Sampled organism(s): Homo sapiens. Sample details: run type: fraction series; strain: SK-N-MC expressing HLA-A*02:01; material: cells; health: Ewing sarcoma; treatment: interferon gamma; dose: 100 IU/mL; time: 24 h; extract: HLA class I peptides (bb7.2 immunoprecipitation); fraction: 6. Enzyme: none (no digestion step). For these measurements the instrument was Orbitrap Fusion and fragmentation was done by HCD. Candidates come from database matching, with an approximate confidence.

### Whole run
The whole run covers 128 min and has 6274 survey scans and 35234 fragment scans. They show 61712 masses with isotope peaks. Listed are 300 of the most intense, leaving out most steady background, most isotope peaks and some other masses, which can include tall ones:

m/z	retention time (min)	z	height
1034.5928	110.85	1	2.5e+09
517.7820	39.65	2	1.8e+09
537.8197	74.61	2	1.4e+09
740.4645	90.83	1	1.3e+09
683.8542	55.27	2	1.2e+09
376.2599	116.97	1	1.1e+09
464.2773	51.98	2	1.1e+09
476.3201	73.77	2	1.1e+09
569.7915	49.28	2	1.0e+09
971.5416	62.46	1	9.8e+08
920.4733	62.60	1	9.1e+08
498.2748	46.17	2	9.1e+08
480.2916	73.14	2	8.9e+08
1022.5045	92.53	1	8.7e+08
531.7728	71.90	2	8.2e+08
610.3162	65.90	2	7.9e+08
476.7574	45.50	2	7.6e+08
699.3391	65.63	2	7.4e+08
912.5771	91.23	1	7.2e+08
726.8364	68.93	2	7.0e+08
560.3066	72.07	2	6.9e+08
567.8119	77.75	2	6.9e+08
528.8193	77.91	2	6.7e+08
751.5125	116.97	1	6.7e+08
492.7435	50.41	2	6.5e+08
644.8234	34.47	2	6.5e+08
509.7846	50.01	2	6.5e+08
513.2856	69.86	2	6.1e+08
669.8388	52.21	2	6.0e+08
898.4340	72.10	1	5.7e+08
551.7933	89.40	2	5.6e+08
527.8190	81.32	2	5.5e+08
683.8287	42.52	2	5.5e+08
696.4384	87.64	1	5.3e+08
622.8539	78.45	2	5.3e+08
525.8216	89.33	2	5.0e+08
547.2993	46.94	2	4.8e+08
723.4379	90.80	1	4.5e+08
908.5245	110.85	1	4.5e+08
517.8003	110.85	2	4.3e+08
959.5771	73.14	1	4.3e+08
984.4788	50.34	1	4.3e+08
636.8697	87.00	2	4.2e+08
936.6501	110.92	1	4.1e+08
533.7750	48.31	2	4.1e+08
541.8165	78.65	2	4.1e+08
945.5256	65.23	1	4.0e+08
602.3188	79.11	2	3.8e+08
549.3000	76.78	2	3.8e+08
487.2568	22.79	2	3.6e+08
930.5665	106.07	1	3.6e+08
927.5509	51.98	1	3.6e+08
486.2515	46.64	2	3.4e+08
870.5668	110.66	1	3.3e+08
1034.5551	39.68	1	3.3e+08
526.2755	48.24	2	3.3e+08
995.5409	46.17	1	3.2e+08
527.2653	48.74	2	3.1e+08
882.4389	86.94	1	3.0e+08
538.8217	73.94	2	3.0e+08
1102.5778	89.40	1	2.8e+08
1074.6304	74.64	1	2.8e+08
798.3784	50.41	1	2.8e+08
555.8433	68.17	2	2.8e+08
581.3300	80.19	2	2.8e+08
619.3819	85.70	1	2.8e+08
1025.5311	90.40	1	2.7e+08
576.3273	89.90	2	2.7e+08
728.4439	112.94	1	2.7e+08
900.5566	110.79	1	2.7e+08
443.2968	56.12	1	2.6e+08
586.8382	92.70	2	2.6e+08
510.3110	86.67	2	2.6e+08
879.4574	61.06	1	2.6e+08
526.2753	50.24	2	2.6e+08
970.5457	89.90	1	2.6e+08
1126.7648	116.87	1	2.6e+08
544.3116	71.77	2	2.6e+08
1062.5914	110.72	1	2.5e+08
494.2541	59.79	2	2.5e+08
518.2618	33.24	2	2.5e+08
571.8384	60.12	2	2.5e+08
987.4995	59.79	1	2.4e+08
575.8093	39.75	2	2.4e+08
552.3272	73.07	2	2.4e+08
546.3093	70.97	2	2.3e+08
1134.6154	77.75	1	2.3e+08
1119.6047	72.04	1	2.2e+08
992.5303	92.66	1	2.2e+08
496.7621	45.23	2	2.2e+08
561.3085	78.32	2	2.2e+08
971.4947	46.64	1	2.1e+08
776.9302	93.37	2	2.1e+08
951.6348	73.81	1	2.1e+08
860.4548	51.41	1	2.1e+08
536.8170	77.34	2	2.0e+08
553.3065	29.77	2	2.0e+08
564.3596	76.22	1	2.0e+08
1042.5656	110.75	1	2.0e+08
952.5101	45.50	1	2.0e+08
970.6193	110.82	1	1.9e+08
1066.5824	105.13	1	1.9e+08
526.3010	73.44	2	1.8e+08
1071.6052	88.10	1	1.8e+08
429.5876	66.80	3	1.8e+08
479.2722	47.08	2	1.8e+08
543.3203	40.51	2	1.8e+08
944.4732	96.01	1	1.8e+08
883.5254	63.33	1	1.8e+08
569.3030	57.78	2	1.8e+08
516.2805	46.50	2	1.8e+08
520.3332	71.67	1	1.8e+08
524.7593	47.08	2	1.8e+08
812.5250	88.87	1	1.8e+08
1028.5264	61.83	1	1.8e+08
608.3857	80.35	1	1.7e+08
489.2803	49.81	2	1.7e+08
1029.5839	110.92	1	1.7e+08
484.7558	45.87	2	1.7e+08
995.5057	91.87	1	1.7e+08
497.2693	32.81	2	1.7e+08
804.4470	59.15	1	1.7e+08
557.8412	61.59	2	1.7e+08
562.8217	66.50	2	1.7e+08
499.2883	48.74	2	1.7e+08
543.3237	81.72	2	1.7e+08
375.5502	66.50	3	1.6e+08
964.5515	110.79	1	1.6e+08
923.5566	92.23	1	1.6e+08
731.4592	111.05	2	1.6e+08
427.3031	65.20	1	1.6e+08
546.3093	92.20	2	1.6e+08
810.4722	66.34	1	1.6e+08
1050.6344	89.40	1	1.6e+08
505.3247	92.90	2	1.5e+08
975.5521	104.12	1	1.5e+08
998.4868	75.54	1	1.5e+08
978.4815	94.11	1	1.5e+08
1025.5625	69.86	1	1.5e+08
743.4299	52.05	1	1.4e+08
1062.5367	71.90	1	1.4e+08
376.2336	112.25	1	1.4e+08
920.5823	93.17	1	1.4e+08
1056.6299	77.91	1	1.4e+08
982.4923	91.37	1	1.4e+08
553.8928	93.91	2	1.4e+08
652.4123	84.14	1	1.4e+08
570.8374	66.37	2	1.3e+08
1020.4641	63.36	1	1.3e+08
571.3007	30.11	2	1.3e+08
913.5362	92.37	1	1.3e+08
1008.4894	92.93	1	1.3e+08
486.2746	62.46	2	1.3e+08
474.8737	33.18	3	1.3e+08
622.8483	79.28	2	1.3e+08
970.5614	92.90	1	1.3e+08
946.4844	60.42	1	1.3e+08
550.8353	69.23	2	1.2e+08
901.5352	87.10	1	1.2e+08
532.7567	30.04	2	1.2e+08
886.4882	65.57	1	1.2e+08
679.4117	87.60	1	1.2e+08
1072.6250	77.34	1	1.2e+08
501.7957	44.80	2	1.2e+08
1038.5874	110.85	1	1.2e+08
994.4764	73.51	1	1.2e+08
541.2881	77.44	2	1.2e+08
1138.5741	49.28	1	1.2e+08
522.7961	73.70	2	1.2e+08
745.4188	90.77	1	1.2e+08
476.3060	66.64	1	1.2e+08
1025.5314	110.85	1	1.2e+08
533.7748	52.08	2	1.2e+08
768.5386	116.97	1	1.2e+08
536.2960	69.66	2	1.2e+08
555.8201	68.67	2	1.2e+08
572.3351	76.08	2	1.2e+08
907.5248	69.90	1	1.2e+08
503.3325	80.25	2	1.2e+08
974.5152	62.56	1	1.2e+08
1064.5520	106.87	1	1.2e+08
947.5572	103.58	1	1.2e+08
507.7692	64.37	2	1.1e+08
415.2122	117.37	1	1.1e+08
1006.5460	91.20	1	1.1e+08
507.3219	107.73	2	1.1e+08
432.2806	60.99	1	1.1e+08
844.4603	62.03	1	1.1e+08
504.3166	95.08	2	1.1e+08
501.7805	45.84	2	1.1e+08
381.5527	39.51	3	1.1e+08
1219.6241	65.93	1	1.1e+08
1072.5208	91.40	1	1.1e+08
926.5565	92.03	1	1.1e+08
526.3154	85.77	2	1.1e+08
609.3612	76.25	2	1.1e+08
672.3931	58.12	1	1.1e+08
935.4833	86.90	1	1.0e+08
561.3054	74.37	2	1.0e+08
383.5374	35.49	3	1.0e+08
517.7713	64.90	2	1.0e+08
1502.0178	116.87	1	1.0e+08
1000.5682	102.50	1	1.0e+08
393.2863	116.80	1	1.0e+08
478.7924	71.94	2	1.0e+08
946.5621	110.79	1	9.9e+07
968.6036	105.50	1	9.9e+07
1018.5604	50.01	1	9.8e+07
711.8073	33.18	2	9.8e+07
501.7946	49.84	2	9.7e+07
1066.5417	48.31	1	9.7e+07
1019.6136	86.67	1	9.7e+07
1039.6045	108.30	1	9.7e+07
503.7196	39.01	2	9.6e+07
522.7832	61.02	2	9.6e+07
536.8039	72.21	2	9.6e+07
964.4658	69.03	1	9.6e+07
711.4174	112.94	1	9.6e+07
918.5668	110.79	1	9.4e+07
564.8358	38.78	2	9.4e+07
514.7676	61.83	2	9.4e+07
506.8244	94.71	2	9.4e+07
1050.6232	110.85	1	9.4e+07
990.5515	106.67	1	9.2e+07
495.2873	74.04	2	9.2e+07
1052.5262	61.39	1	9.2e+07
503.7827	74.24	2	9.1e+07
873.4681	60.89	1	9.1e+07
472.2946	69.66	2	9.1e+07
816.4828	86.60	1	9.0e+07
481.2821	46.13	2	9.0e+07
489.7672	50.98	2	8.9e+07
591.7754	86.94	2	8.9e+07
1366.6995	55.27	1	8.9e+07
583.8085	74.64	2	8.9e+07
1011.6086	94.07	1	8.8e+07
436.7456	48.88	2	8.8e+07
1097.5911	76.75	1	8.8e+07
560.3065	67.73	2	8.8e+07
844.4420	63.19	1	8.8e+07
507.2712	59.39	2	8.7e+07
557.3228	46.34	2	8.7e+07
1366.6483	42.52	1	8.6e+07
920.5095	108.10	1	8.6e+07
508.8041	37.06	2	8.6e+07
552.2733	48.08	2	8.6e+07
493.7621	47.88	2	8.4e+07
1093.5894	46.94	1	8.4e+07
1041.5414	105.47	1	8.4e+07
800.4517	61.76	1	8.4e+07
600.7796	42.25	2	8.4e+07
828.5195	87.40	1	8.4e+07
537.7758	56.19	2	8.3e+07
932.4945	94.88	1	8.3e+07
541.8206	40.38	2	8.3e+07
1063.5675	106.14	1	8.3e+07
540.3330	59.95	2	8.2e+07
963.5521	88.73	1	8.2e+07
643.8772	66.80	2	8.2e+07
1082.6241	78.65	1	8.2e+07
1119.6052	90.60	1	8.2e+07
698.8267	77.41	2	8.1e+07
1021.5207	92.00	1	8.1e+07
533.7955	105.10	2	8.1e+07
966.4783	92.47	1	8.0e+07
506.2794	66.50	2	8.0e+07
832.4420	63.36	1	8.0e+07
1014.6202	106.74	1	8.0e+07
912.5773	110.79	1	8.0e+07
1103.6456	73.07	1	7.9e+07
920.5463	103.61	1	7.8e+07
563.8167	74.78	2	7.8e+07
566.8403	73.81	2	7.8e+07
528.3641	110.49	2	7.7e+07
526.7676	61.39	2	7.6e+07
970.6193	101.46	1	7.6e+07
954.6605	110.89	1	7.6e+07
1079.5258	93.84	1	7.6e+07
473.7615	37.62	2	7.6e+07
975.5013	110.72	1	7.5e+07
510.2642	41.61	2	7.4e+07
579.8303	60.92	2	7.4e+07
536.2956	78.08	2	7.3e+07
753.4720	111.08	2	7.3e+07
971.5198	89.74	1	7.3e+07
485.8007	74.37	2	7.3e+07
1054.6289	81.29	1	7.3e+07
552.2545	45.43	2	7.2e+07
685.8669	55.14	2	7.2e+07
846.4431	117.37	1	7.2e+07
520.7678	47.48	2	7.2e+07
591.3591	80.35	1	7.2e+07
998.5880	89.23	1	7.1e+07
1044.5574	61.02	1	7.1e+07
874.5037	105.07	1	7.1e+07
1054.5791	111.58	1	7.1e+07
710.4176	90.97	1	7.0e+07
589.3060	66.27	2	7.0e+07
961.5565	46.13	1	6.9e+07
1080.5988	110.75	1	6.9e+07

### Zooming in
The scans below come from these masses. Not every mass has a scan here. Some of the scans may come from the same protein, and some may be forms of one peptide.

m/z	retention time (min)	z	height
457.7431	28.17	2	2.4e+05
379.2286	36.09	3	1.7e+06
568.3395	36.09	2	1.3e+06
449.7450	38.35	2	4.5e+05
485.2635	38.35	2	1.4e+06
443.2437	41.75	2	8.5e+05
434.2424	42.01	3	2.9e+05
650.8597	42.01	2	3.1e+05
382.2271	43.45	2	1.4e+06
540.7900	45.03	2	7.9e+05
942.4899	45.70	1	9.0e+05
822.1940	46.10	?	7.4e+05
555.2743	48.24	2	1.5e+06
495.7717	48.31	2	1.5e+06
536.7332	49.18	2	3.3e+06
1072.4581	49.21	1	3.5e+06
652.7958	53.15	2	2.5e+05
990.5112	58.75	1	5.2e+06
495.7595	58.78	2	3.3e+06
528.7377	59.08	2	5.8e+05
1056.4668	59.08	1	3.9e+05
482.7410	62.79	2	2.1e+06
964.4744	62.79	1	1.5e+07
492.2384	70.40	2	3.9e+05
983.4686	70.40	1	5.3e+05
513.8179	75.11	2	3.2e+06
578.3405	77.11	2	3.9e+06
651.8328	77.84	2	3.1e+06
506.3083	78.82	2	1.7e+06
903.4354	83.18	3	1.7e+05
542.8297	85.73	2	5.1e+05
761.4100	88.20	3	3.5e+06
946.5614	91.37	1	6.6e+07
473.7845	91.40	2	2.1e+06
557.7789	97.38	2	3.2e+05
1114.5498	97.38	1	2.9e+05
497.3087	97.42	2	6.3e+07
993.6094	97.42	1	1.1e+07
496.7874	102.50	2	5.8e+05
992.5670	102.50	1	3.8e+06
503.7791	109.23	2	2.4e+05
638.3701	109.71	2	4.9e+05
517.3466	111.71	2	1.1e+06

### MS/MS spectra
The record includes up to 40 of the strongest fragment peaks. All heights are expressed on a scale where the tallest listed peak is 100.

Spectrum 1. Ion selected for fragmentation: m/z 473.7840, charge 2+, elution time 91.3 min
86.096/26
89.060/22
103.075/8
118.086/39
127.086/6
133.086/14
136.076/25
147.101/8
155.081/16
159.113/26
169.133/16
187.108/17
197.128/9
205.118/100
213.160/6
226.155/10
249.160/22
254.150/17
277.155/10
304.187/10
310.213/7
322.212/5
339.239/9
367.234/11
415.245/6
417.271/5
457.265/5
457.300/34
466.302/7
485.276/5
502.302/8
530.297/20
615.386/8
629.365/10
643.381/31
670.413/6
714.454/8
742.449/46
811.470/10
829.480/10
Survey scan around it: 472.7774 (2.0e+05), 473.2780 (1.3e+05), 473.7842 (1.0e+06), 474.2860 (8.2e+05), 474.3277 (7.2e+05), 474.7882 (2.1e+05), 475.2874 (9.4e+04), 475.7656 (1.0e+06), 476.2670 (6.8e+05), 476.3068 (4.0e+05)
Top hit: YIGPVLVSV 0.99
Explained peaks:
86.096	immonium L/I
118.086	y1
127.086	internal GP-CO
136.076	immonium Y
155.081	internal GP
169.133	internal PV-CO
187.108	y2-H2O
197.128	internal PV
205.118	y2
213.160	internal VL
249.160	a2
254.150	internal GPV
277.155	b2
304.187	y3
310.213	internal PVL
367.234	internal IGPV
417.271	y4
502.302	a5
530.297	b5
615.386	a6
643.381	b6
670.413	y7
714.454	a7
742.449	b7
811.470	b8-H2O
829.480	b8

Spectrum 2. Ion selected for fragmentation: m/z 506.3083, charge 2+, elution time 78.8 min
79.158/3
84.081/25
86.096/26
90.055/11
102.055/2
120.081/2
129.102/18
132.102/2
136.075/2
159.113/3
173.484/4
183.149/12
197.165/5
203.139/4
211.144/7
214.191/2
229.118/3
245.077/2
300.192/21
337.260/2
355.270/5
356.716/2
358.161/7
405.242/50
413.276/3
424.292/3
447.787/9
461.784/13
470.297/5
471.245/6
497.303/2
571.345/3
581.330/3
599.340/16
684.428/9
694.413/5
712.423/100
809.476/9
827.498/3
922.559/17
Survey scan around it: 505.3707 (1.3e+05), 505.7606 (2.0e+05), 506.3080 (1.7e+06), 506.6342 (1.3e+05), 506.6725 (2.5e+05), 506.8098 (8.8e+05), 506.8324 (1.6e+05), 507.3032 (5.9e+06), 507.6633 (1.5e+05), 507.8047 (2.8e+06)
Top hit: KLLDELPIA 0.99
Explained peaks:
84.081	immonium K-NH3
86.096	immonium L/I
90.055	y1
102.055	immonium E
183.149	internal LP-CO
203.139	y2
211.144	internal LP
214.191	a2
229.118	internal LD
245.077	internal DE
300.192	y3
337.260	b3-H2O
355.270	b3
356.716	b6 2+
358.161	internal LDE
405.242	b7 2+
413.276	y4
461.784	b8 2+
470.297	b4
471.245	internal LLDE
497.303	p-H2O 2+
571.345	a5
581.330	b5-H2O
599.340	b5
684.428	a6
694.413	b6-H2O
712.423	b6
809.476	b7
922.559	b8

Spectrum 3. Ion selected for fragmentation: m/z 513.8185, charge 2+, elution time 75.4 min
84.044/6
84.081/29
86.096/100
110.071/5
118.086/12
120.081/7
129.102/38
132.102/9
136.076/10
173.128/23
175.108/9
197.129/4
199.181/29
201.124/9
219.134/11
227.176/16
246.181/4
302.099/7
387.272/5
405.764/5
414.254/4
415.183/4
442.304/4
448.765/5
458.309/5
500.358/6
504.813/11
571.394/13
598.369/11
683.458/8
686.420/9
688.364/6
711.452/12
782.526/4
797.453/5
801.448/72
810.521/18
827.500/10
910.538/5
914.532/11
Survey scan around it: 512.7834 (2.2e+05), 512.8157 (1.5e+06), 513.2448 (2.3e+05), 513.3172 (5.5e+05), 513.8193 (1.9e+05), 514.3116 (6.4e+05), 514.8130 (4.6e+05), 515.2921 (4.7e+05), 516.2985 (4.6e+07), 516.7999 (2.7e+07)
Top hit: unidentified
Some peaks fit a peptide that may have been co-isolated: IIDDALVRL, charge 2, m/z 514.31; its peaks: y1 132.102, b2 227.176, y3 387.272, y4 500.358, y5 571.394, y6 686.420, y7 801.448, y8 914.532

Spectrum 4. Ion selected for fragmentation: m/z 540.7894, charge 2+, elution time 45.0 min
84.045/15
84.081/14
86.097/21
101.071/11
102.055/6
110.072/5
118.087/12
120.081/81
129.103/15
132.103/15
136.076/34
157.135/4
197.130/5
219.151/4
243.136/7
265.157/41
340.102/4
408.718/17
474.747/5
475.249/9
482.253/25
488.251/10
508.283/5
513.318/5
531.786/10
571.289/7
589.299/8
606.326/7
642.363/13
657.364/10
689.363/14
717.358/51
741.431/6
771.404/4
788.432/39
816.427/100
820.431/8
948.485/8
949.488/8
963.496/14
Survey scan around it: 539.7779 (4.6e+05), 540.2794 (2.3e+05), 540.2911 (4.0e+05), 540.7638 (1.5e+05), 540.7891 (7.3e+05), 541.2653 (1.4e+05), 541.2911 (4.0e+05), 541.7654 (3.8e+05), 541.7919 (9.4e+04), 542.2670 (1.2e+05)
Top hit: RTTETQVFV 0.95
Explained peaks:
84.045	immonium E-H2O
101.071	immonium Q
102.055	immonium E
118.087	y1
120.081	immonium F
265.157	y2
408.718	b7 2+
482.253	b8 2+
488.251	b4
531.786	p-H2O 2+
571.289	b5-H2O
589.299	b5
689.363	a6
717.358	b6
788.432	a7
816.427	b7
963.496	b8

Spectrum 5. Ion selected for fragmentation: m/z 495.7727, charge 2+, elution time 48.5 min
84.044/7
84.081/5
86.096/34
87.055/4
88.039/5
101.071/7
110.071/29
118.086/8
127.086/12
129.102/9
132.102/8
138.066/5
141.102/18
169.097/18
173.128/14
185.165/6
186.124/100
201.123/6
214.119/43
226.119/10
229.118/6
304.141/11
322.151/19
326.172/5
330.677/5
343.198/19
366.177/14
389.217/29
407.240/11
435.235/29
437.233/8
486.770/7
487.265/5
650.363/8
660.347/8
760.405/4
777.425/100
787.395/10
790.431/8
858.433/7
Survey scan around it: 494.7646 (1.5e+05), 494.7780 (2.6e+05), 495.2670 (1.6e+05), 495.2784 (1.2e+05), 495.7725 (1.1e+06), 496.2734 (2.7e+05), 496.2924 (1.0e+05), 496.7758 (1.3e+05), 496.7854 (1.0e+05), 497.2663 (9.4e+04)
Top hit: NVPSHLPQV 0.90
Explained peaks:
84.044	immonium Q-NH3
86.096	immonium L/I
87.055	a1
101.071	immonium Q
110.071	immonium H
118.086	y1
186.124	a2
214.119	b2
226.119	internal PQ
229.118	y2-NH3
304.141	internal PSH-H2O
322.151	internal PSH
326.172	y3-NH3
343.198	y3
389.217	y7 2+
435.235	internal PSHL
437.233	b8 2+
486.770	p-H2O 2+
660.347	internal PSHLPQ
760.405	y7-NH3
777.425	y7

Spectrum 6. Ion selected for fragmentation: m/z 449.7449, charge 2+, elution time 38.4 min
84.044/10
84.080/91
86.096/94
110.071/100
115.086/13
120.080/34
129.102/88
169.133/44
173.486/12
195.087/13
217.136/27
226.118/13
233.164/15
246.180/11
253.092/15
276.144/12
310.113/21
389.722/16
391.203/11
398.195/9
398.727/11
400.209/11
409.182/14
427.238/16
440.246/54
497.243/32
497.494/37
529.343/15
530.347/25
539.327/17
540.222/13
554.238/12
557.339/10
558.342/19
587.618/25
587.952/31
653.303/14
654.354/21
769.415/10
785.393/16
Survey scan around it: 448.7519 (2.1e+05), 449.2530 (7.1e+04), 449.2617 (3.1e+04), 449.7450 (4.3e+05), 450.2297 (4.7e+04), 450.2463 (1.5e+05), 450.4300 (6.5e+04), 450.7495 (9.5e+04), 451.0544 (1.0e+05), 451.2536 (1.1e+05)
Top hit: LMDHGVKV 0.99
Explained peaks:
84.080	immonium K-NH3
86.096	immonium L/I
110.071	immonium H
217.136	a2
246.180	y2
310.113	internal DHG
391.203	b7 2+
409.182	internal DHGV
539.327	y5
554.238	b5
653.303	b6
654.354	y6
785.393	y7

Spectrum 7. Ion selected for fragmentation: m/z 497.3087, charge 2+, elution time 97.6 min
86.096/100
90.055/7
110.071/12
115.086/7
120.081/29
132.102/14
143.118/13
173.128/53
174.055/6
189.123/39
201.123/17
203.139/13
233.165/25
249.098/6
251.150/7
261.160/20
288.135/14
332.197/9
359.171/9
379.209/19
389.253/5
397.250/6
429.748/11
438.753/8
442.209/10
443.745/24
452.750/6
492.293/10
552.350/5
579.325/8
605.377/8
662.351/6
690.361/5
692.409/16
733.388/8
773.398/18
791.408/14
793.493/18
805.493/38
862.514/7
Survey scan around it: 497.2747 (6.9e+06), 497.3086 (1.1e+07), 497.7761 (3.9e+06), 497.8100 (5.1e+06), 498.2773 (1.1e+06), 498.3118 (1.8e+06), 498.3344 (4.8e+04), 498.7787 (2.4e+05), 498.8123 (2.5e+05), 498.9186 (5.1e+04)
Top hit: SLLQHLIGL 0.99
Explained peaks:
86.096	immonium L/I
110.071	immonium H
132.102	y1
173.128	a2
189.123	y2
201.123	b2
251.150	internal HL
332.197	y6-NH3 2+
379.209	internal LQH
397.250	y7 2+
492.293	internal LLQH
552.350	y5
579.325	b5
692.409	b6
793.493	y7
805.493	b7
862.514	b8

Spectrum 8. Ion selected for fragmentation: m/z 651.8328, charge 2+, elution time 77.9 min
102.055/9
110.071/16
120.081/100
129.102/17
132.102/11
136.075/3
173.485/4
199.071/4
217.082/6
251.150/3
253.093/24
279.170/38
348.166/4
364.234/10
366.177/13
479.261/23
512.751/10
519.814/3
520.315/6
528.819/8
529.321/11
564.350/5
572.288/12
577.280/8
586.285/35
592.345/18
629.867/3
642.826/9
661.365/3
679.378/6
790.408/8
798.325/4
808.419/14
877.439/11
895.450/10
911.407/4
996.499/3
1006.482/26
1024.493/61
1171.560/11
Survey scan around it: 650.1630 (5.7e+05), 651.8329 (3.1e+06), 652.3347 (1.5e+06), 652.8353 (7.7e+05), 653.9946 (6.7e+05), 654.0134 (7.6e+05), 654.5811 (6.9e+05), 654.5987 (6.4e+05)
Top hit: LLHDISESEFL 0.99
Explained peaks:
102.055	immonium E
110.071	immonium H
120.081	immonium F
132.102	y1
199.071	internal SE-H2O
217.082	internal SE
251.150	internal LH
253.093	internal HD
279.170	y2
364.234	b3
366.177	internal LHD
479.261	b4
512.751	b9 2+
564.350	a5
577.280	b10-H2O 2+
586.285	b10 2+
592.345	b5
642.826	p-H2O 2+
661.365	b6-H2O
679.378	b6
790.408	b7-H2O
808.419	b7
877.439	b8-H2O
895.450	b8
996.499	a9
1006.482	b9-H2O
1024.493	b9
1171.560	b10

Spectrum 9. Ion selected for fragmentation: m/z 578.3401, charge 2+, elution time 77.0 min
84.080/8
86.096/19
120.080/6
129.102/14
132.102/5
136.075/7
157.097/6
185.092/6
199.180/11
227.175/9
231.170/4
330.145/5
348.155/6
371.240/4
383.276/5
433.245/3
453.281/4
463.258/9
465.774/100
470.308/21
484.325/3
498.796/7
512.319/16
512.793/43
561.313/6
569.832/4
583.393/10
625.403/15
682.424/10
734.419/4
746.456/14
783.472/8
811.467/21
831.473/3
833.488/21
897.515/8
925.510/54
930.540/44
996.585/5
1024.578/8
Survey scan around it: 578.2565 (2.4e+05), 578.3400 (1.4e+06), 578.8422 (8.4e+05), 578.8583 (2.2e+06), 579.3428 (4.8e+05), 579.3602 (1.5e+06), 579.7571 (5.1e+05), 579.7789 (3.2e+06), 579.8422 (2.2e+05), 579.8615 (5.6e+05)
Top hit: RLIEIGENVL 0.99
Explained peaks:
86.096	immonium L/I
132.102	y1
231.170	y2
383.276	b3
463.258	b8 2+
484.325	a4
512.319	b4
512.793	b9 2+
569.832	p-NH3 2+
625.403	b5
682.424	b6
783.472	a7
811.467	b7
897.515	a8
925.510	b8
996.585	a9
1024.578	b9

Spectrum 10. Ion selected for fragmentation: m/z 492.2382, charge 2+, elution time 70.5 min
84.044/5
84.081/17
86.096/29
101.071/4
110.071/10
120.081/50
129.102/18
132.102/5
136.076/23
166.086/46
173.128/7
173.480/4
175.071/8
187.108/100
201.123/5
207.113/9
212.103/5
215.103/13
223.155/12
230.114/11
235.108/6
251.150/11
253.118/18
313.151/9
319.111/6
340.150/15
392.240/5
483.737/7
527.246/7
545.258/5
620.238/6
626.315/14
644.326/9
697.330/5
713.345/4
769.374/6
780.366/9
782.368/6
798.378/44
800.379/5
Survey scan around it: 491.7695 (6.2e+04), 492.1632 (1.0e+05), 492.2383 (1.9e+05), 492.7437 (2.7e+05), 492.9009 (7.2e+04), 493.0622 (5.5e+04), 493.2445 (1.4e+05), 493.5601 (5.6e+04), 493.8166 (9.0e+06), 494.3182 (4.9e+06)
Top hit: DVTQTVSSF 0.99
Explained peaks:
84.044	immonium Q-NH3
101.071	immonium Q
120.081	immonium F
166.086	y1
173.128	internal VT-CO
175.071	internal SS
187.108	a2
201.123	internal VT
212.103	internal TQ-H2O
215.103	b2
230.114	internal TQ
235.108	y2-H2O
253.118	y2
340.150	y3
527.246	b5-H2O
545.258	b5
626.315	b6-H2O
644.326	b6
713.345	b7-H2O
769.374	y7
800.379	b8-H2O

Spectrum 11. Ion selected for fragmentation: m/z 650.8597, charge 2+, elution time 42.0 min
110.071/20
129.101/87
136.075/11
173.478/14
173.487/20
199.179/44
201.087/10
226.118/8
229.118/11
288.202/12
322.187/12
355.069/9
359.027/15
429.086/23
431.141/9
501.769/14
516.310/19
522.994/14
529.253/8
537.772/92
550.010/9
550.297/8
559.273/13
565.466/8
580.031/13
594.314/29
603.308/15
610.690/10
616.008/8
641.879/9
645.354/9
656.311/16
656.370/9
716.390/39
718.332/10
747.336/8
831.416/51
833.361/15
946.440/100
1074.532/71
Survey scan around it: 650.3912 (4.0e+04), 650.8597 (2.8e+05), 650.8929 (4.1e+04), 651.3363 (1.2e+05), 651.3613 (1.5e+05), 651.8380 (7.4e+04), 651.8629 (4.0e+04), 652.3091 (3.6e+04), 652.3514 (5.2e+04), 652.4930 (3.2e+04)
Top hit: IIKDDAEVERL 0.99
Explained peaks:
199.179	a2
201.087	internal AE
229.118	internal EV
288.202	y2
431.141	internal DDAE
516.310	y4
529.253	y9-NH3 2+
537.772	y9 2+
594.314	y10 2+
645.354	y5
716.390	y6
831.416	y7
946.440	y8
1074.532	y9

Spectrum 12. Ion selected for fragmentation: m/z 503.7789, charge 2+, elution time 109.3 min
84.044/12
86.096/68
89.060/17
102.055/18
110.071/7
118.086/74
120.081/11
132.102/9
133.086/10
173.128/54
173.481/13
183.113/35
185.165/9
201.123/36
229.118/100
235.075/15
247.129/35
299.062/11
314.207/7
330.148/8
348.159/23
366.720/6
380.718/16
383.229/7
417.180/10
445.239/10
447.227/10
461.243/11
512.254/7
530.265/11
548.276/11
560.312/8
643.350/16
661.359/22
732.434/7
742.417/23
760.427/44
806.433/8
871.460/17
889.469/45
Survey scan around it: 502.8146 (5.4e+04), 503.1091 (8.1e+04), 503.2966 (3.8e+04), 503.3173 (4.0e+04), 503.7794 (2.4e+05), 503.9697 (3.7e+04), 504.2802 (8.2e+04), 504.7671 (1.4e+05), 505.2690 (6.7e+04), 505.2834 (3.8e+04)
Top hit: SLLSM[Oxidation]LVEV 0.99
Explained peaks:
84.044	immonium E-H2O
86.096	immonium L/I
102.055	immonium E
118.086	y1
173.128	a2
183.113	b2-H2O
201.123	b2
229.118	y2-H2O
235.075	internal SM[Oxidation]
247.129	y2
314.207	b3
330.148	internal LSM[Oxidation]-H2O
348.159	internal LSM[Oxidation]
383.229	b4-H2O
447.227	internal SM[Oxidation]LV
461.243	internal LLSM[Oxidation]
530.265	b5-H2O
548.276	b5
643.350	b6-H2O
661.359	b6
732.434	a7
742.417	b7-H2O
760.427	b7
806.433	y7
871.460	b8-H2O
889.469	b8

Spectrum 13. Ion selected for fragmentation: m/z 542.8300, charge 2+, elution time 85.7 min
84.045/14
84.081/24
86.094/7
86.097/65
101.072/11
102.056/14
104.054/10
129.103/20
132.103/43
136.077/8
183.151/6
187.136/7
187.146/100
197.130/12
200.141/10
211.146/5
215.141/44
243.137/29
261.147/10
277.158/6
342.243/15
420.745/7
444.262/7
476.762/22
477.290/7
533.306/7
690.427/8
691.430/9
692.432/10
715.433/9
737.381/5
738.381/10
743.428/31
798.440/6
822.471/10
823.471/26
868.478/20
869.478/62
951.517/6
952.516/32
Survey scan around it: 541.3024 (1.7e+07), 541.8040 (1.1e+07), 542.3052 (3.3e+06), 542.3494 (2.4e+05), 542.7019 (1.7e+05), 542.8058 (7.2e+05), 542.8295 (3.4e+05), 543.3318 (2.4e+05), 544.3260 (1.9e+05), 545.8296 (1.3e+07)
Top hit: VTSRWIPLI 0.60; else another sequence or form 0.40
Explained peaks:
86.097	immonium L/I
132.103	y1
342.243	y3
420.745	b7 2+
444.262	b4
477.290	b8 2+
715.433	a6
743.428	b6
822.471	b7-H2O

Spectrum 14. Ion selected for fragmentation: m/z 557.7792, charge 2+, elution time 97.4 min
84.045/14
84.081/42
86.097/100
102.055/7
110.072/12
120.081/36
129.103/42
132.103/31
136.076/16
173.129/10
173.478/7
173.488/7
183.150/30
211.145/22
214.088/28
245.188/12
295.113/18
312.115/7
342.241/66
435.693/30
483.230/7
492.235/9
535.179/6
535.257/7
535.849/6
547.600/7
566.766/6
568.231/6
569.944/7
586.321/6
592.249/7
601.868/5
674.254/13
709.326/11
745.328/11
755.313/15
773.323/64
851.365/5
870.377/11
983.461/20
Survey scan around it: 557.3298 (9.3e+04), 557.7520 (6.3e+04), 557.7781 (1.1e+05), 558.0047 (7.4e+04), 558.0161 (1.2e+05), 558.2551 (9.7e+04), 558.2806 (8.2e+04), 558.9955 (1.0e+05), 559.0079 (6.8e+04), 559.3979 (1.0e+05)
Top hit: FM[Oxidation]YSEVPLL 0.99
Explained peaks:
84.045	immonium E-H2O
86.097	immonium L/I
102.055	immonium E
120.081	immonium F
132.103	y1
136.076	immonium Y
183.150	internal PL-CO
211.145	internal PL
245.188	y2
295.113	b2
342.241	y3
674.254	b5
709.326	b6-CH4SO
745.328	a6
755.313	b6-H2O
773.323	b6
870.377	b7
983.461	b8

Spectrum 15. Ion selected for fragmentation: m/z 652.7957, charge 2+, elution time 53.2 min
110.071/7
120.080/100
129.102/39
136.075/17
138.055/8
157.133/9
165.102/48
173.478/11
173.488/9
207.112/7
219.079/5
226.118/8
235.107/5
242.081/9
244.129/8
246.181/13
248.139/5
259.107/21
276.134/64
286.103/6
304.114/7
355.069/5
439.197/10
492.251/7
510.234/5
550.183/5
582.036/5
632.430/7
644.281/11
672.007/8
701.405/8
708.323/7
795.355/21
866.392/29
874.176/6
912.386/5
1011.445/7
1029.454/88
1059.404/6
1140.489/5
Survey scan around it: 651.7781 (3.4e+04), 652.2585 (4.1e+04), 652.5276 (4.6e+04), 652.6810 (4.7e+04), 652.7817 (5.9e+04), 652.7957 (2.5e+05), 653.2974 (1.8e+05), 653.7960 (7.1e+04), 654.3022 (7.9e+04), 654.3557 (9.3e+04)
Top hit: FQYASTDMDKV 0.99
Explained peaks:
120.080	immonium F
136.075	immonium Y
207.112	internal YA-CO
235.107	internal YA
244.129	internal DK
246.181	y2
248.139	a2
259.107	b2-NH3
276.134	b2
286.103	internal STD-H2O
304.114	internal STD
439.197	b3
492.251	y4
510.234	b4
644.281	p-NH3 2+
708.323	y6
795.355	y7
866.392	y8
1011.445	y9-H2O
1029.454	y9
1059.404	b9
1140.489	y10-NH3

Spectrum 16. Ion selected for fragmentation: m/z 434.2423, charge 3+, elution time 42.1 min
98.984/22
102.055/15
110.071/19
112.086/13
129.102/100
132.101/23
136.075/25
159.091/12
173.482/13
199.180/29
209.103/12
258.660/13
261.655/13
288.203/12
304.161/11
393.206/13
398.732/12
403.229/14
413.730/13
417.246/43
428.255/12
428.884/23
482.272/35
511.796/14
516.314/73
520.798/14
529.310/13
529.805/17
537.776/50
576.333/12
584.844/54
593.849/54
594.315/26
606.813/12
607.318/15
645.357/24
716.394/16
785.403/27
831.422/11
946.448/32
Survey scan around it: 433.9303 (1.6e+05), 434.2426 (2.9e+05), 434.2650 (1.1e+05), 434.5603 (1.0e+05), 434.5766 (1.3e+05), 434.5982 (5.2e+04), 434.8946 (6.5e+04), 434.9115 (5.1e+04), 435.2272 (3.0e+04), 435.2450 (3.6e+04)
The same neutral mass as scan 11, at another charge and at about the same time. Recurring here: scan 11's y2, y4, y5, y6, y7, y8, y9 2+ and y10 2+.
Top hit: IIKDDAEVERL 0.99
Explained peaks:
102.055	immonium E
112.086	immonium R-NH3
132.101	y1
199.180	a2
258.660	y4 2+
288.203	y2
393.206	b7 2+
417.246	y3
516.314	y4
537.776	y9 2+
594.315	y10 2+
645.357	y5
716.394	y6
785.403	b7
831.422	y7
946.448	y8

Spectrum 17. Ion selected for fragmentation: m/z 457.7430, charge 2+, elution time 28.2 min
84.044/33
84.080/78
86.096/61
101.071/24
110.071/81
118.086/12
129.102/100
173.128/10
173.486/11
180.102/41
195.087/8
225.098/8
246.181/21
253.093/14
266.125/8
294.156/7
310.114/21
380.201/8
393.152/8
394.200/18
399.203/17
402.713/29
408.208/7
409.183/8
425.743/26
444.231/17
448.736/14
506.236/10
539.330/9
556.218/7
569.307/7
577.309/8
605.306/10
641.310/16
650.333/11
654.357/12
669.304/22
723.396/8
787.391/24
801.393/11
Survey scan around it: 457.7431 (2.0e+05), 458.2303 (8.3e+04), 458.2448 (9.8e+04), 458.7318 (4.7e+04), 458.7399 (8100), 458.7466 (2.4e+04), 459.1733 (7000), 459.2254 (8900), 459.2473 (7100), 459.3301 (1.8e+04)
Relative to scan 6, the neutral mass is about 16.00 Da heavier. Shared peaks include that scan's y2, y5 and y6. Moved by the same mass, divided by the ion's charge: that scan's b6 to 669.304, b7 2+ to 399.203, y7 to 801.393.
Top hit: LM[Oxidation]DHGVKV 0.99
Explained peaks:
84.080	immonium K-NH3
86.096	immonium L/I
110.071	immonium H
118.086	y1
246.181	y2
294.156	internal HGV
310.114	internal DHG
399.203	b7 2+
409.183	internal DHGV
425.743	p-CH4SO 2+
448.736	p-H2O 2+
506.236	b5-CH4SO
539.330	y5
605.306	b6-CH4SO
641.310	a6
654.357	y6
669.304	b6
801.393	y7

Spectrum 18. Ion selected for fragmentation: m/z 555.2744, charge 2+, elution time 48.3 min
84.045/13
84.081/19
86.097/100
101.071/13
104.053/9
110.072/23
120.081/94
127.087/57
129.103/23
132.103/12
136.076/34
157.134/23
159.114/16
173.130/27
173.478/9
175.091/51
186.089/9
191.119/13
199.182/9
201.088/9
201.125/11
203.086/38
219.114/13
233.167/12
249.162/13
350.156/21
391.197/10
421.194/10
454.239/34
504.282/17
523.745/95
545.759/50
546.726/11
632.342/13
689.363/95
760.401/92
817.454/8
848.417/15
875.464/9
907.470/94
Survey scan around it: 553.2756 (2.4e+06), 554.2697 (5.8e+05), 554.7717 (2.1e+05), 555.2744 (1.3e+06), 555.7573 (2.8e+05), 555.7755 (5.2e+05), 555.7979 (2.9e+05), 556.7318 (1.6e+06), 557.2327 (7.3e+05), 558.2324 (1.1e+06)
Top hit: AMFAGQLRES 0.99
Explained peaks:
84.045	immonium E-H2O
86.097	immonium L/I
101.071	immonium Q
104.053	immonium M
120.081	immonium F
175.091	a2
186.089	internal GQ
191.119	internal FA-CO
203.086	b2
219.114	internal FA
350.156	b3
391.197	y3
421.194	b4
454.239	y8 2+
504.282	y4
632.342	y5
689.363	y6
760.401	y7
875.464	b8
907.470	y8

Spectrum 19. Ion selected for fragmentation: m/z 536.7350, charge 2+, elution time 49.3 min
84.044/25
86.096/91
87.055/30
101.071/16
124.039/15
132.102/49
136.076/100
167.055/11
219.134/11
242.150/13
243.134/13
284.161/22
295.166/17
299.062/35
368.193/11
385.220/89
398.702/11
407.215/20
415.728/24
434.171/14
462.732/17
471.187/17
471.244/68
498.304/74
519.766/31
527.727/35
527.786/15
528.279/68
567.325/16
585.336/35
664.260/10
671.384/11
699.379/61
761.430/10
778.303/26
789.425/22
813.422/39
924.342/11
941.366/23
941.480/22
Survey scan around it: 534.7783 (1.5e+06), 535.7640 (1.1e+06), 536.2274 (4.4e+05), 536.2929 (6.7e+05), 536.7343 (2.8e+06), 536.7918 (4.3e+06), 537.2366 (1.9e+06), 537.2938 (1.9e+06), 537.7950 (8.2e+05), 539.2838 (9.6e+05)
Top hit: GM[Oxidation]QTTENYL 0.99
Explained peaks:
84.044	immonium E-H2O
86.096	immonium L/I
87.055	immonium N
101.071	immonium Q
132.102	y1
136.076	immonium Y
295.166	y2
434.171	b4
527.727	p-H2O 2+
664.260	b6
778.303	b7
924.342	b8-NH3
941.366	b8

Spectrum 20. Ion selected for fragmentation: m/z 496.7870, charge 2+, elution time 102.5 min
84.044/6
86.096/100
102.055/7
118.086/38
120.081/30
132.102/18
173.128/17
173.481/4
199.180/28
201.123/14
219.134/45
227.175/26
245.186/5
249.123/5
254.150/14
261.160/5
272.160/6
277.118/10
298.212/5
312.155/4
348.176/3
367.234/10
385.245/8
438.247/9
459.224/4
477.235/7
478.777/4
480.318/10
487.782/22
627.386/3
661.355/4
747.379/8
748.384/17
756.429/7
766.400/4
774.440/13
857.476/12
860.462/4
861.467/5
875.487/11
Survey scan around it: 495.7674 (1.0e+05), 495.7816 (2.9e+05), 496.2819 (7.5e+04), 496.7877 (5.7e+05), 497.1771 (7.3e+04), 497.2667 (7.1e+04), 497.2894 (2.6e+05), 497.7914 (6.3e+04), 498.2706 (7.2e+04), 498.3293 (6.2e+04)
Top hit: ILASIFETV 0.99
Explained peaks:
84.044	immonium E-H2O
86.096	immonium L/I
102.055	immonium E
118.086	y1
120.081	immonium F
199.180	a2
201.123	y2-H2O
219.134	y2
227.175	b2
249.123	internal FE-CO
254.150	internal LAS-H2O
261.160	internal IF
272.160	internal LAS
277.118	internal FE
298.212	b3
348.176	y3
367.234	b4-H2O
385.245	b4
477.235	y4-H2O
480.318	b5-H2O
487.782	p-H2O 2+
627.386	b6-H2O
748.384	y7-H2O
756.429	b7-H2O
766.400	y7
774.440	b7
857.476	b8-H2O
861.467	y8-H2O
875.487	b8

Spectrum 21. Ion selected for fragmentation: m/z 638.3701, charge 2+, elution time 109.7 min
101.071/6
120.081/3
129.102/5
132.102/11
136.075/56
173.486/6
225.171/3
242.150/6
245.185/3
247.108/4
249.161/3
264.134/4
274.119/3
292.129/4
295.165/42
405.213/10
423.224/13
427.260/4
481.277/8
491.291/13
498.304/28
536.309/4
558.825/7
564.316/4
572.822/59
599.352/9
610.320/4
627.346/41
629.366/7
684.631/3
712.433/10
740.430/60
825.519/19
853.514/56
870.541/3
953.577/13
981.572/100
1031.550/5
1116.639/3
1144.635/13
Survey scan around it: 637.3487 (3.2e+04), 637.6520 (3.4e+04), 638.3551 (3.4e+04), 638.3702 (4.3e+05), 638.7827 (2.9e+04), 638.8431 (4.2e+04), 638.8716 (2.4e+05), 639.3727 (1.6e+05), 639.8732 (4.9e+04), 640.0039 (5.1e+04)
Top hit: RLLDEIIQYI 0.99
Explained peaks:
101.071	immonium Q
132.102	y1
136.075	immonium Y
242.150	internal IQ
264.134	internal QY-CO
292.129	internal QY
295.165	y2
405.213	y3-H2O
423.224	y3
427.260	b7 2+
481.277	b4-NH3
491.291	b8 2+
498.304	b4
536.309	y4
572.822	b9 2+
599.352	a5
610.320	b5-NH3
627.346	b5
629.366	p-H2O 2+
712.433	a6
740.430	b6
825.519	a7
853.514	b7
953.577	a8
981.572	b8
1116.639	a9
1144.635	b9

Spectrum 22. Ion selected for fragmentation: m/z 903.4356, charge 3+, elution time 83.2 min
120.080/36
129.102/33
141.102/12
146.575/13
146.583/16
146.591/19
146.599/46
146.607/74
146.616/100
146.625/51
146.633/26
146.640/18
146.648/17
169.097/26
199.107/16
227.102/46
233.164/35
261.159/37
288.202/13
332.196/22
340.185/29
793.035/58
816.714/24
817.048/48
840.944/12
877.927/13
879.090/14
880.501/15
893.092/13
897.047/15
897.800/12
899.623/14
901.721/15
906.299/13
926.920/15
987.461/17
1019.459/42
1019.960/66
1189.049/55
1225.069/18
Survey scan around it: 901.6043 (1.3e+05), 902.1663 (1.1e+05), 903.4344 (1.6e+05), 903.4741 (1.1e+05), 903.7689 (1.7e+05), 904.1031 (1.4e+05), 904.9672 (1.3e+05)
Top hit: no confident match

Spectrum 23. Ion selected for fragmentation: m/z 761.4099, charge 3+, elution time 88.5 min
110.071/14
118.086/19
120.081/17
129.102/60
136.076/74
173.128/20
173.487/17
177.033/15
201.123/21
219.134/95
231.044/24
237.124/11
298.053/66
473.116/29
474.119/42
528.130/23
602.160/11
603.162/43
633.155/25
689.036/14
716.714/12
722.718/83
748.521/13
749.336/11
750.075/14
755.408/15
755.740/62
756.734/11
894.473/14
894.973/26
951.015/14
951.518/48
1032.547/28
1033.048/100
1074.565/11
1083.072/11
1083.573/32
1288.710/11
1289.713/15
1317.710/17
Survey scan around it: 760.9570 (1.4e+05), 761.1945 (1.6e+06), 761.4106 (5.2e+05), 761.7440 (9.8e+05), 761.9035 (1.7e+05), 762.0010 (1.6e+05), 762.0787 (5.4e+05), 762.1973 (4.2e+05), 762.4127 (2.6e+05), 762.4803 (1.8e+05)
Top hit: no confident match

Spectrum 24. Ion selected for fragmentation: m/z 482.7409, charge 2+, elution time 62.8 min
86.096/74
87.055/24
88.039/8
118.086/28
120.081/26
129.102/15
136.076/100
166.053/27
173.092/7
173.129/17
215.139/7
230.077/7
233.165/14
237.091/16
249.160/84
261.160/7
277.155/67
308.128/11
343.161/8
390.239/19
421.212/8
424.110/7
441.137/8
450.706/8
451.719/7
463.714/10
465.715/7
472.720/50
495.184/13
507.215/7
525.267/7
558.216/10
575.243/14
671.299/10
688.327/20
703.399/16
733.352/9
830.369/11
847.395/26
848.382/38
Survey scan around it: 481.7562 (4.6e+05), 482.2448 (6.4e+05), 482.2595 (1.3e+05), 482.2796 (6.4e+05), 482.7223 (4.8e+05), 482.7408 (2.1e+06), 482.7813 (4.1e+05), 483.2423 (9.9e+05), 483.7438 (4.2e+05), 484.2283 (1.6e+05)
Top hit: YLIGGDNNV 0.99
Explained peaks:
86.096	immonium L/I
87.055	immonium N
88.039	immonium D
118.086	y1
136.076	immonium Y
230.077	internal DN
249.160	a2
277.155	b2
343.161	internal IGGD
390.239	b3
558.216	y6-NH3
575.243	y6
671.299	y7-NH3
688.327	y7
733.352	b7
830.369	b8-NH3
847.395	b8

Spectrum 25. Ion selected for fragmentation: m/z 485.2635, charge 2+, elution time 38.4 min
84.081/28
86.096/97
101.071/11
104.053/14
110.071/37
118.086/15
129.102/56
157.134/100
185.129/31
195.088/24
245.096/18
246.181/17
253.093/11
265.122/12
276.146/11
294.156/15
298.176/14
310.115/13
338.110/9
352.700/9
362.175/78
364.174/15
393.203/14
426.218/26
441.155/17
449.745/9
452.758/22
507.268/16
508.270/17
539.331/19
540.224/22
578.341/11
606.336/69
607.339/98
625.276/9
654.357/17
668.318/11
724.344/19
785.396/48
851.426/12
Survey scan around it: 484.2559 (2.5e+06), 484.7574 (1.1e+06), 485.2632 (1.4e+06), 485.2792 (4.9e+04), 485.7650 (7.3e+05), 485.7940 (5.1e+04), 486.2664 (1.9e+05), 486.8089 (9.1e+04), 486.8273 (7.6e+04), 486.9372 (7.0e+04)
Compared with scan 6, the neutral mass is about 71.04 Da heavier. Recurring here: that scan's y2, y5, y6 and y7. Shifted by that mass: that scan's b5 to 625.276 (b6 here), b6 to 724.344 (b7 here).
Top hit: ALMDHGVKV 0.99
Explained peaks:
84.081	immonium K-NH3
86.096	immonium L/I
104.053	immonium M
110.071	immonium H
118.086	y1
157.134	a2
185.129	b2
195.088	internal HG
246.181	y2
253.093	internal DH
294.156	internal HGV
310.115	internal DHG
393.203	y7 2+
441.155	internal MDHG
449.745	y8 2+
539.331	y5
625.276	b6
654.357	y6
724.344	b7
785.396	y7

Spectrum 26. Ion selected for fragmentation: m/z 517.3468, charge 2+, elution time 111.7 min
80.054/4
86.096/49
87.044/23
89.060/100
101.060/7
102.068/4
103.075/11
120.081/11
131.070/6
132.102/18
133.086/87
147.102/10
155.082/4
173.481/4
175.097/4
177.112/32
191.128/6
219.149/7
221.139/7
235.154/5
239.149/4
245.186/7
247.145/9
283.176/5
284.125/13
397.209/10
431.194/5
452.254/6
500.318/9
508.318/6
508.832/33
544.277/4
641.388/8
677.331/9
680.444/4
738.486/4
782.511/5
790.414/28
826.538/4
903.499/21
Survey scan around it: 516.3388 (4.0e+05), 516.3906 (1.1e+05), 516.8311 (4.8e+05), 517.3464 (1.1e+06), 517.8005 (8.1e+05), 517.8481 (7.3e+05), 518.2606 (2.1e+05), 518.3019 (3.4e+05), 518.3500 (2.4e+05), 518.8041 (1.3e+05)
Top hit: unknown

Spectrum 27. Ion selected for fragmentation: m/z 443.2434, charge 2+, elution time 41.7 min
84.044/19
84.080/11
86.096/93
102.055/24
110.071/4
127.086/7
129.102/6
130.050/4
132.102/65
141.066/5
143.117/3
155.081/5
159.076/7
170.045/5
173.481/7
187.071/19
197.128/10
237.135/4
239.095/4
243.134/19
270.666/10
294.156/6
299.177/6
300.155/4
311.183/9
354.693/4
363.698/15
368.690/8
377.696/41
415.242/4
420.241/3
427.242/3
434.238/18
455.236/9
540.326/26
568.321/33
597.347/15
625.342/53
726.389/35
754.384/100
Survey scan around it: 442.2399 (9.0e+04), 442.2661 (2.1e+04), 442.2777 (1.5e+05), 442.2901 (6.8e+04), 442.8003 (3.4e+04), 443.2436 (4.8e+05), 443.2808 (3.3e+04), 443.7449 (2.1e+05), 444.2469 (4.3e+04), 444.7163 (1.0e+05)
Top hit: GPRSGLGEL 0.99
Explained peaks:
84.044	immonium E-H2O
86.096	immonium L/I
102.055	immonium E
127.086	a2
132.102	y1
155.081	b2
159.076	internal GE-CO
187.071	internal GE
243.134	y2-H2O
294.156	b3-NH3
300.155	y3-H2O
311.183	b3
368.690	b8-H2O 2+
377.696	b8 2+
427.242	a5
434.238	p-H2O 2+
455.236	b5
540.326	a6
568.321	b6
597.347	a7
625.342	b7
726.389	a8
754.384	b8

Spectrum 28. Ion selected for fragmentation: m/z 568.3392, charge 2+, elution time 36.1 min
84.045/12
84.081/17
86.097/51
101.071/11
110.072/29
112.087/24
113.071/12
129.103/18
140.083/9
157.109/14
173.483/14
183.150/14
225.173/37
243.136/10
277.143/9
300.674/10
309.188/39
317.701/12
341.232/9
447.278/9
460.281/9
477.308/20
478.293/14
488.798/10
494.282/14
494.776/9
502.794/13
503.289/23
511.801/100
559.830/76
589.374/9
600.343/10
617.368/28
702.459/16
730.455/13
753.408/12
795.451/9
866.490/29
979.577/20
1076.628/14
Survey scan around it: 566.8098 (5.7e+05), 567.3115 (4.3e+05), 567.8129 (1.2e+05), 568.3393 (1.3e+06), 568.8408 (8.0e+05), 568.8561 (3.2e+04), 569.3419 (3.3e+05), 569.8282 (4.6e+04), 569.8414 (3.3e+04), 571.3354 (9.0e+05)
Top hit: RIAHRIQEL 0.99
Explained peaks:
84.045	immonium E-H2O
86.097	immonium L/I
101.071	immonium Q
110.072	immonium H
112.087	immonium R-NH3
243.136	y2-H2O
309.188	b5-NH3 2+
317.701	b5 2+
341.232	b3
460.281	b4-H2O
478.293	b4
494.282	b8-NH3 2+
502.794	b8 2+
559.830	p-NH3 2+
617.368	b5-NH3
730.455	b6-NH3
795.451	y6
866.490	y7
979.577	y8

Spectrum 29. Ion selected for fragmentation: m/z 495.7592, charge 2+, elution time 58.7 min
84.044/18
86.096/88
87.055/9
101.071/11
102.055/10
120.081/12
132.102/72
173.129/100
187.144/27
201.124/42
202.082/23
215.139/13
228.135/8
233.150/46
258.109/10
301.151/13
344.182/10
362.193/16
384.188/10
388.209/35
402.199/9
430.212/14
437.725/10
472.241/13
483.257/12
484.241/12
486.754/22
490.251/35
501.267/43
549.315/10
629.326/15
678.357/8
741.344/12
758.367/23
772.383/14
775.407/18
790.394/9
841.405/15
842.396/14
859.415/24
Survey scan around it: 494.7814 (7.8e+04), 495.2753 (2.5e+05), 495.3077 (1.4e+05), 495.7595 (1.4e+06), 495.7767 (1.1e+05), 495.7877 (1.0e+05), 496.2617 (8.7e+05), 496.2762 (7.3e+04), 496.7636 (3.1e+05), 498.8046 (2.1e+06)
Top hit: SLSNVQETL 0.99
Explained peaks:
84.044	immonium E-H2O
86.096	immonium L/I
87.055	immonium N
101.071	immonium Q
102.055	immonium E
132.102	y1
173.129	a2
201.124	b2
202.082	internal SN
215.139	y2-H2O
228.135	internal VQ
233.150	y2
258.109	internal QE
301.151	internal SNV
344.182	y3-H2O
362.193	y3
384.188	b4-H2O
402.199	b4
472.241	y4-H2O
483.257	b5-H2O
484.241	b5-NH3
486.754	p-H2O 2+
490.251	y4
501.267	b5
629.326	b6
741.344	b7-NH3
758.367	b7
772.383	y7-H2O
790.394	y7
841.405	b8-H2O
842.396	b8-NH3
859.415	b8

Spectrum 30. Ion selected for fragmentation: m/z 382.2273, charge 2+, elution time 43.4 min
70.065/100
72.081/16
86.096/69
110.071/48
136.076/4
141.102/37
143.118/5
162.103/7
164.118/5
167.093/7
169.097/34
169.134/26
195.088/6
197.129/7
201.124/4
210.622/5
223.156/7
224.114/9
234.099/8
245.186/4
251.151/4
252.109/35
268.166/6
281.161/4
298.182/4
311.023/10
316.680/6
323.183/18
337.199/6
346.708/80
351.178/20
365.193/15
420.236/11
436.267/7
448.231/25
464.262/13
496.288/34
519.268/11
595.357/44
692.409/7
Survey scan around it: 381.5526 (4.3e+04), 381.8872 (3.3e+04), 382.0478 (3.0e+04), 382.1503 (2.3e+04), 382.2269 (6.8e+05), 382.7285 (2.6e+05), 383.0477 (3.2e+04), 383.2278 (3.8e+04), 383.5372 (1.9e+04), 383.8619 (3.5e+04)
Top hit: APVGGHIL 0.80; else another sequence or form 0.20
Explained peaks:
70.065	immonium P
72.081	immonium V
86.096	immonium L/I
110.071	immonium H
141.102	a2
167.093	internal GH-CO
169.097	b2
169.134	internal PV-CO
195.088	internal GH
197.129	internal PV
223.156	internal HI-CO
245.186	y2
251.151	internal HI
252.109	internal GGH
268.166	b3
298.182	y6 2+
316.680	b7 2+
346.708	y7 2+
351.178	internal VGGH
365.193	internal GGHI
448.231	internal PVGGH
496.288	y5
519.268	b6
595.357	y6
692.409	y7

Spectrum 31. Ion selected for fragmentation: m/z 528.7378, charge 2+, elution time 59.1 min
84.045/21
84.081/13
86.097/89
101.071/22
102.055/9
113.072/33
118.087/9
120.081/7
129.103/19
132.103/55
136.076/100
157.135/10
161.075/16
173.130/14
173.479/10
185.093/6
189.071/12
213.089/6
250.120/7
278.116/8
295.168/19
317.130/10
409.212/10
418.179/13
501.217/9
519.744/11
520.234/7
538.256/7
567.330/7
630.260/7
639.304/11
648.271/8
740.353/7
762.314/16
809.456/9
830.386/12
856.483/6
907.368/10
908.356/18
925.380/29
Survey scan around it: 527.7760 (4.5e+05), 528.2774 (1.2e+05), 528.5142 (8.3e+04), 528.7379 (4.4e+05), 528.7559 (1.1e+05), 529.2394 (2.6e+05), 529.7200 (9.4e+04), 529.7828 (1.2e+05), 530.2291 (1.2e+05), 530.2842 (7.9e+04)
Against scan 19, this peptide measures about 15.99 Da lighter. Recurring here: scan 19's y1 and y2. Shifted by that mass: that scan's b4 to 418.179, b6 to 648.271, b7 to 762.314, b8 to 925.380.
Top hit: GMQTTENYL 0.99
Explained peaks:
84.045	immonium E-H2O
86.097	immonium L/I
101.071	immonium Q
102.055	immonium E
132.103	y1
136.076	immonium Y
161.075	a2
189.071	b2
250.120	internal NY-CO
278.116	internal NY
295.168	y2
317.130	b3
409.212	y3
418.179	b4
501.217	b5-H2O
538.256	y4
630.260	b6-H2O
639.304	y5
648.271	b6
740.353	y6
762.314	b7
907.368	b8-H2O
908.356	b8-NH3
925.380	b8

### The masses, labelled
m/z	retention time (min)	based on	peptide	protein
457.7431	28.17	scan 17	LM[Oxidation]DHGVKV	APPBP2
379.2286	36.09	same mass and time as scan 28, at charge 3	RIAHRIQEL	SMARCA2 (or a close relative)
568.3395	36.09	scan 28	RIAHRIQEL	SMARCA2 (or a close relative)
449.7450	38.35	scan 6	LMDHGVKV	APPBP2
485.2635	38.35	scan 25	ALMDHGVKV	APPBP2
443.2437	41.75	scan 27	GPRSGLGEL	FH
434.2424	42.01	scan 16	IIKDDAEVERL	SMARCA2 (or a close relative)
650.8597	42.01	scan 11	IIKDDAEVERL	SMARCA2 (or a close relative)
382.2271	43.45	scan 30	APVGGHIL (uncertain)	MYO1C, if the peptide is right
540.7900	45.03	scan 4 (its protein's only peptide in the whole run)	RTTETQVFV	HARS2 (rests on one peptide)
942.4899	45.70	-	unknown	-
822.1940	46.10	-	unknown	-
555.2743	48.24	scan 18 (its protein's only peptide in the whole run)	AMFAGQLRES	KLHL21 (rests on one peptide)
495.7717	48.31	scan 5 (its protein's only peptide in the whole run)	NVPSHLPQV	SKA1 (rests on one peptide)
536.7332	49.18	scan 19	GM[Oxidation]QTTENYL	CFAP97
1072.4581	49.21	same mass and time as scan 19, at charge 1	GM[Oxidation]QTTENYL	CFAP97
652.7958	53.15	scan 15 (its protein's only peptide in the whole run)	FQYASTDMDKV	MEF2D (or a close relative) (rests on one peptide)
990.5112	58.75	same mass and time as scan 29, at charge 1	SLSNVQETL	KLHL22
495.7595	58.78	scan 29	SLSNVQETL	KLHL22
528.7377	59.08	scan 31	GMQTTENYL	CFAP97
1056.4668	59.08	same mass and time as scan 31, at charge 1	GMQTTENYL	CFAP97
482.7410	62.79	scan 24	YLIGGDNNV	KLHL22
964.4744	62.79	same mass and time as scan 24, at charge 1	YLIGGDNNV	KLHL22
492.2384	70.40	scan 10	DVTQTVSSF	CFAP97
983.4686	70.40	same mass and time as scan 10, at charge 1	DVTQTVSSF	CFAP97
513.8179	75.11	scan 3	unknown	-
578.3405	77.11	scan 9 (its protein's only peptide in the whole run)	RLIEIGENVL	POLA1 (rests on one peptide)
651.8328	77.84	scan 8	LLHDISESEFL	RHOT1
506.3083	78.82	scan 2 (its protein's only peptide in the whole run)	KLLDELPIA	ASB7 (rests on one peptide)
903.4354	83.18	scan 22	unknown	-
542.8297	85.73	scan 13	VTSRWIPLI (uncertain)	RHOT1, if the peptide is right
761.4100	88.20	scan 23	unknown	-
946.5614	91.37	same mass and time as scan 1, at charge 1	YIGPVLVSV	MYO1C
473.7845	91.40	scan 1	YIGPVLVSV	MYO1C
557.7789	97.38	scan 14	FM[Oxidation]YSEVPLL	FAM135A
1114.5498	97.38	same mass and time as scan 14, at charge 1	FM[Oxidation]YSEVPLL	FAM135A
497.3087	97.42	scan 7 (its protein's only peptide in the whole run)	SLLQHLIGL	PRAME (rests on one peptide)
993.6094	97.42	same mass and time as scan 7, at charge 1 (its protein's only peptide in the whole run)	SLLQHLIGL	PRAME (rests on one peptide)
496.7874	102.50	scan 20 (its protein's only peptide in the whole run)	ILASIFETV	SLC20A1 (rests on one peptide)
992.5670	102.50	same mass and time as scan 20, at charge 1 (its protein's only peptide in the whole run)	ILASIFETV	SLC20A1 (rests on one peptide)
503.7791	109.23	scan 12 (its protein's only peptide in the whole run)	SLLSM[Oxidation]LVEV	CPD (rests on one peptide)
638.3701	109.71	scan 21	RLLDEIIQYI	FAM135A
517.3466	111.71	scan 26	unknown	-

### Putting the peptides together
- Scans 6, 17 and 25: 2 peptides of Amyloid protein-binding protein 2 (APPBP2, Q92624). These scans cover residues 85-93 of its 585 residues.
- Scans 10, 19 and 31: 2 peptides of Cilia- and flagella-associated protein 97 (CFAP97, Q9P2B7). These scans cover residues 56-64 and 84-92 of its 532 residues.
- Scans 11, 16 and 28: 2 peptides of SWI/SNF-related matrix-associated actin-dependent regulator of chromatin subfamily A member 2 (SMARCA2, P51531). These scans cover residues 353-361 and 1284-1294 of its 1590 residues. Each could also come from a close relative.
- Scans 14 and 21: 2 peptides of Protein FAM135A (FAM135A, Q9P2D6). These scans cover residues 1221-1229 and 1302-1311 of its 1515 residues.
- Scans 24 and 29: 2 peptides of Kelch-like protein 22 (KLHL22, Q53GT1). These scans cover residues 116-124 and 352-360 of its 634 residues.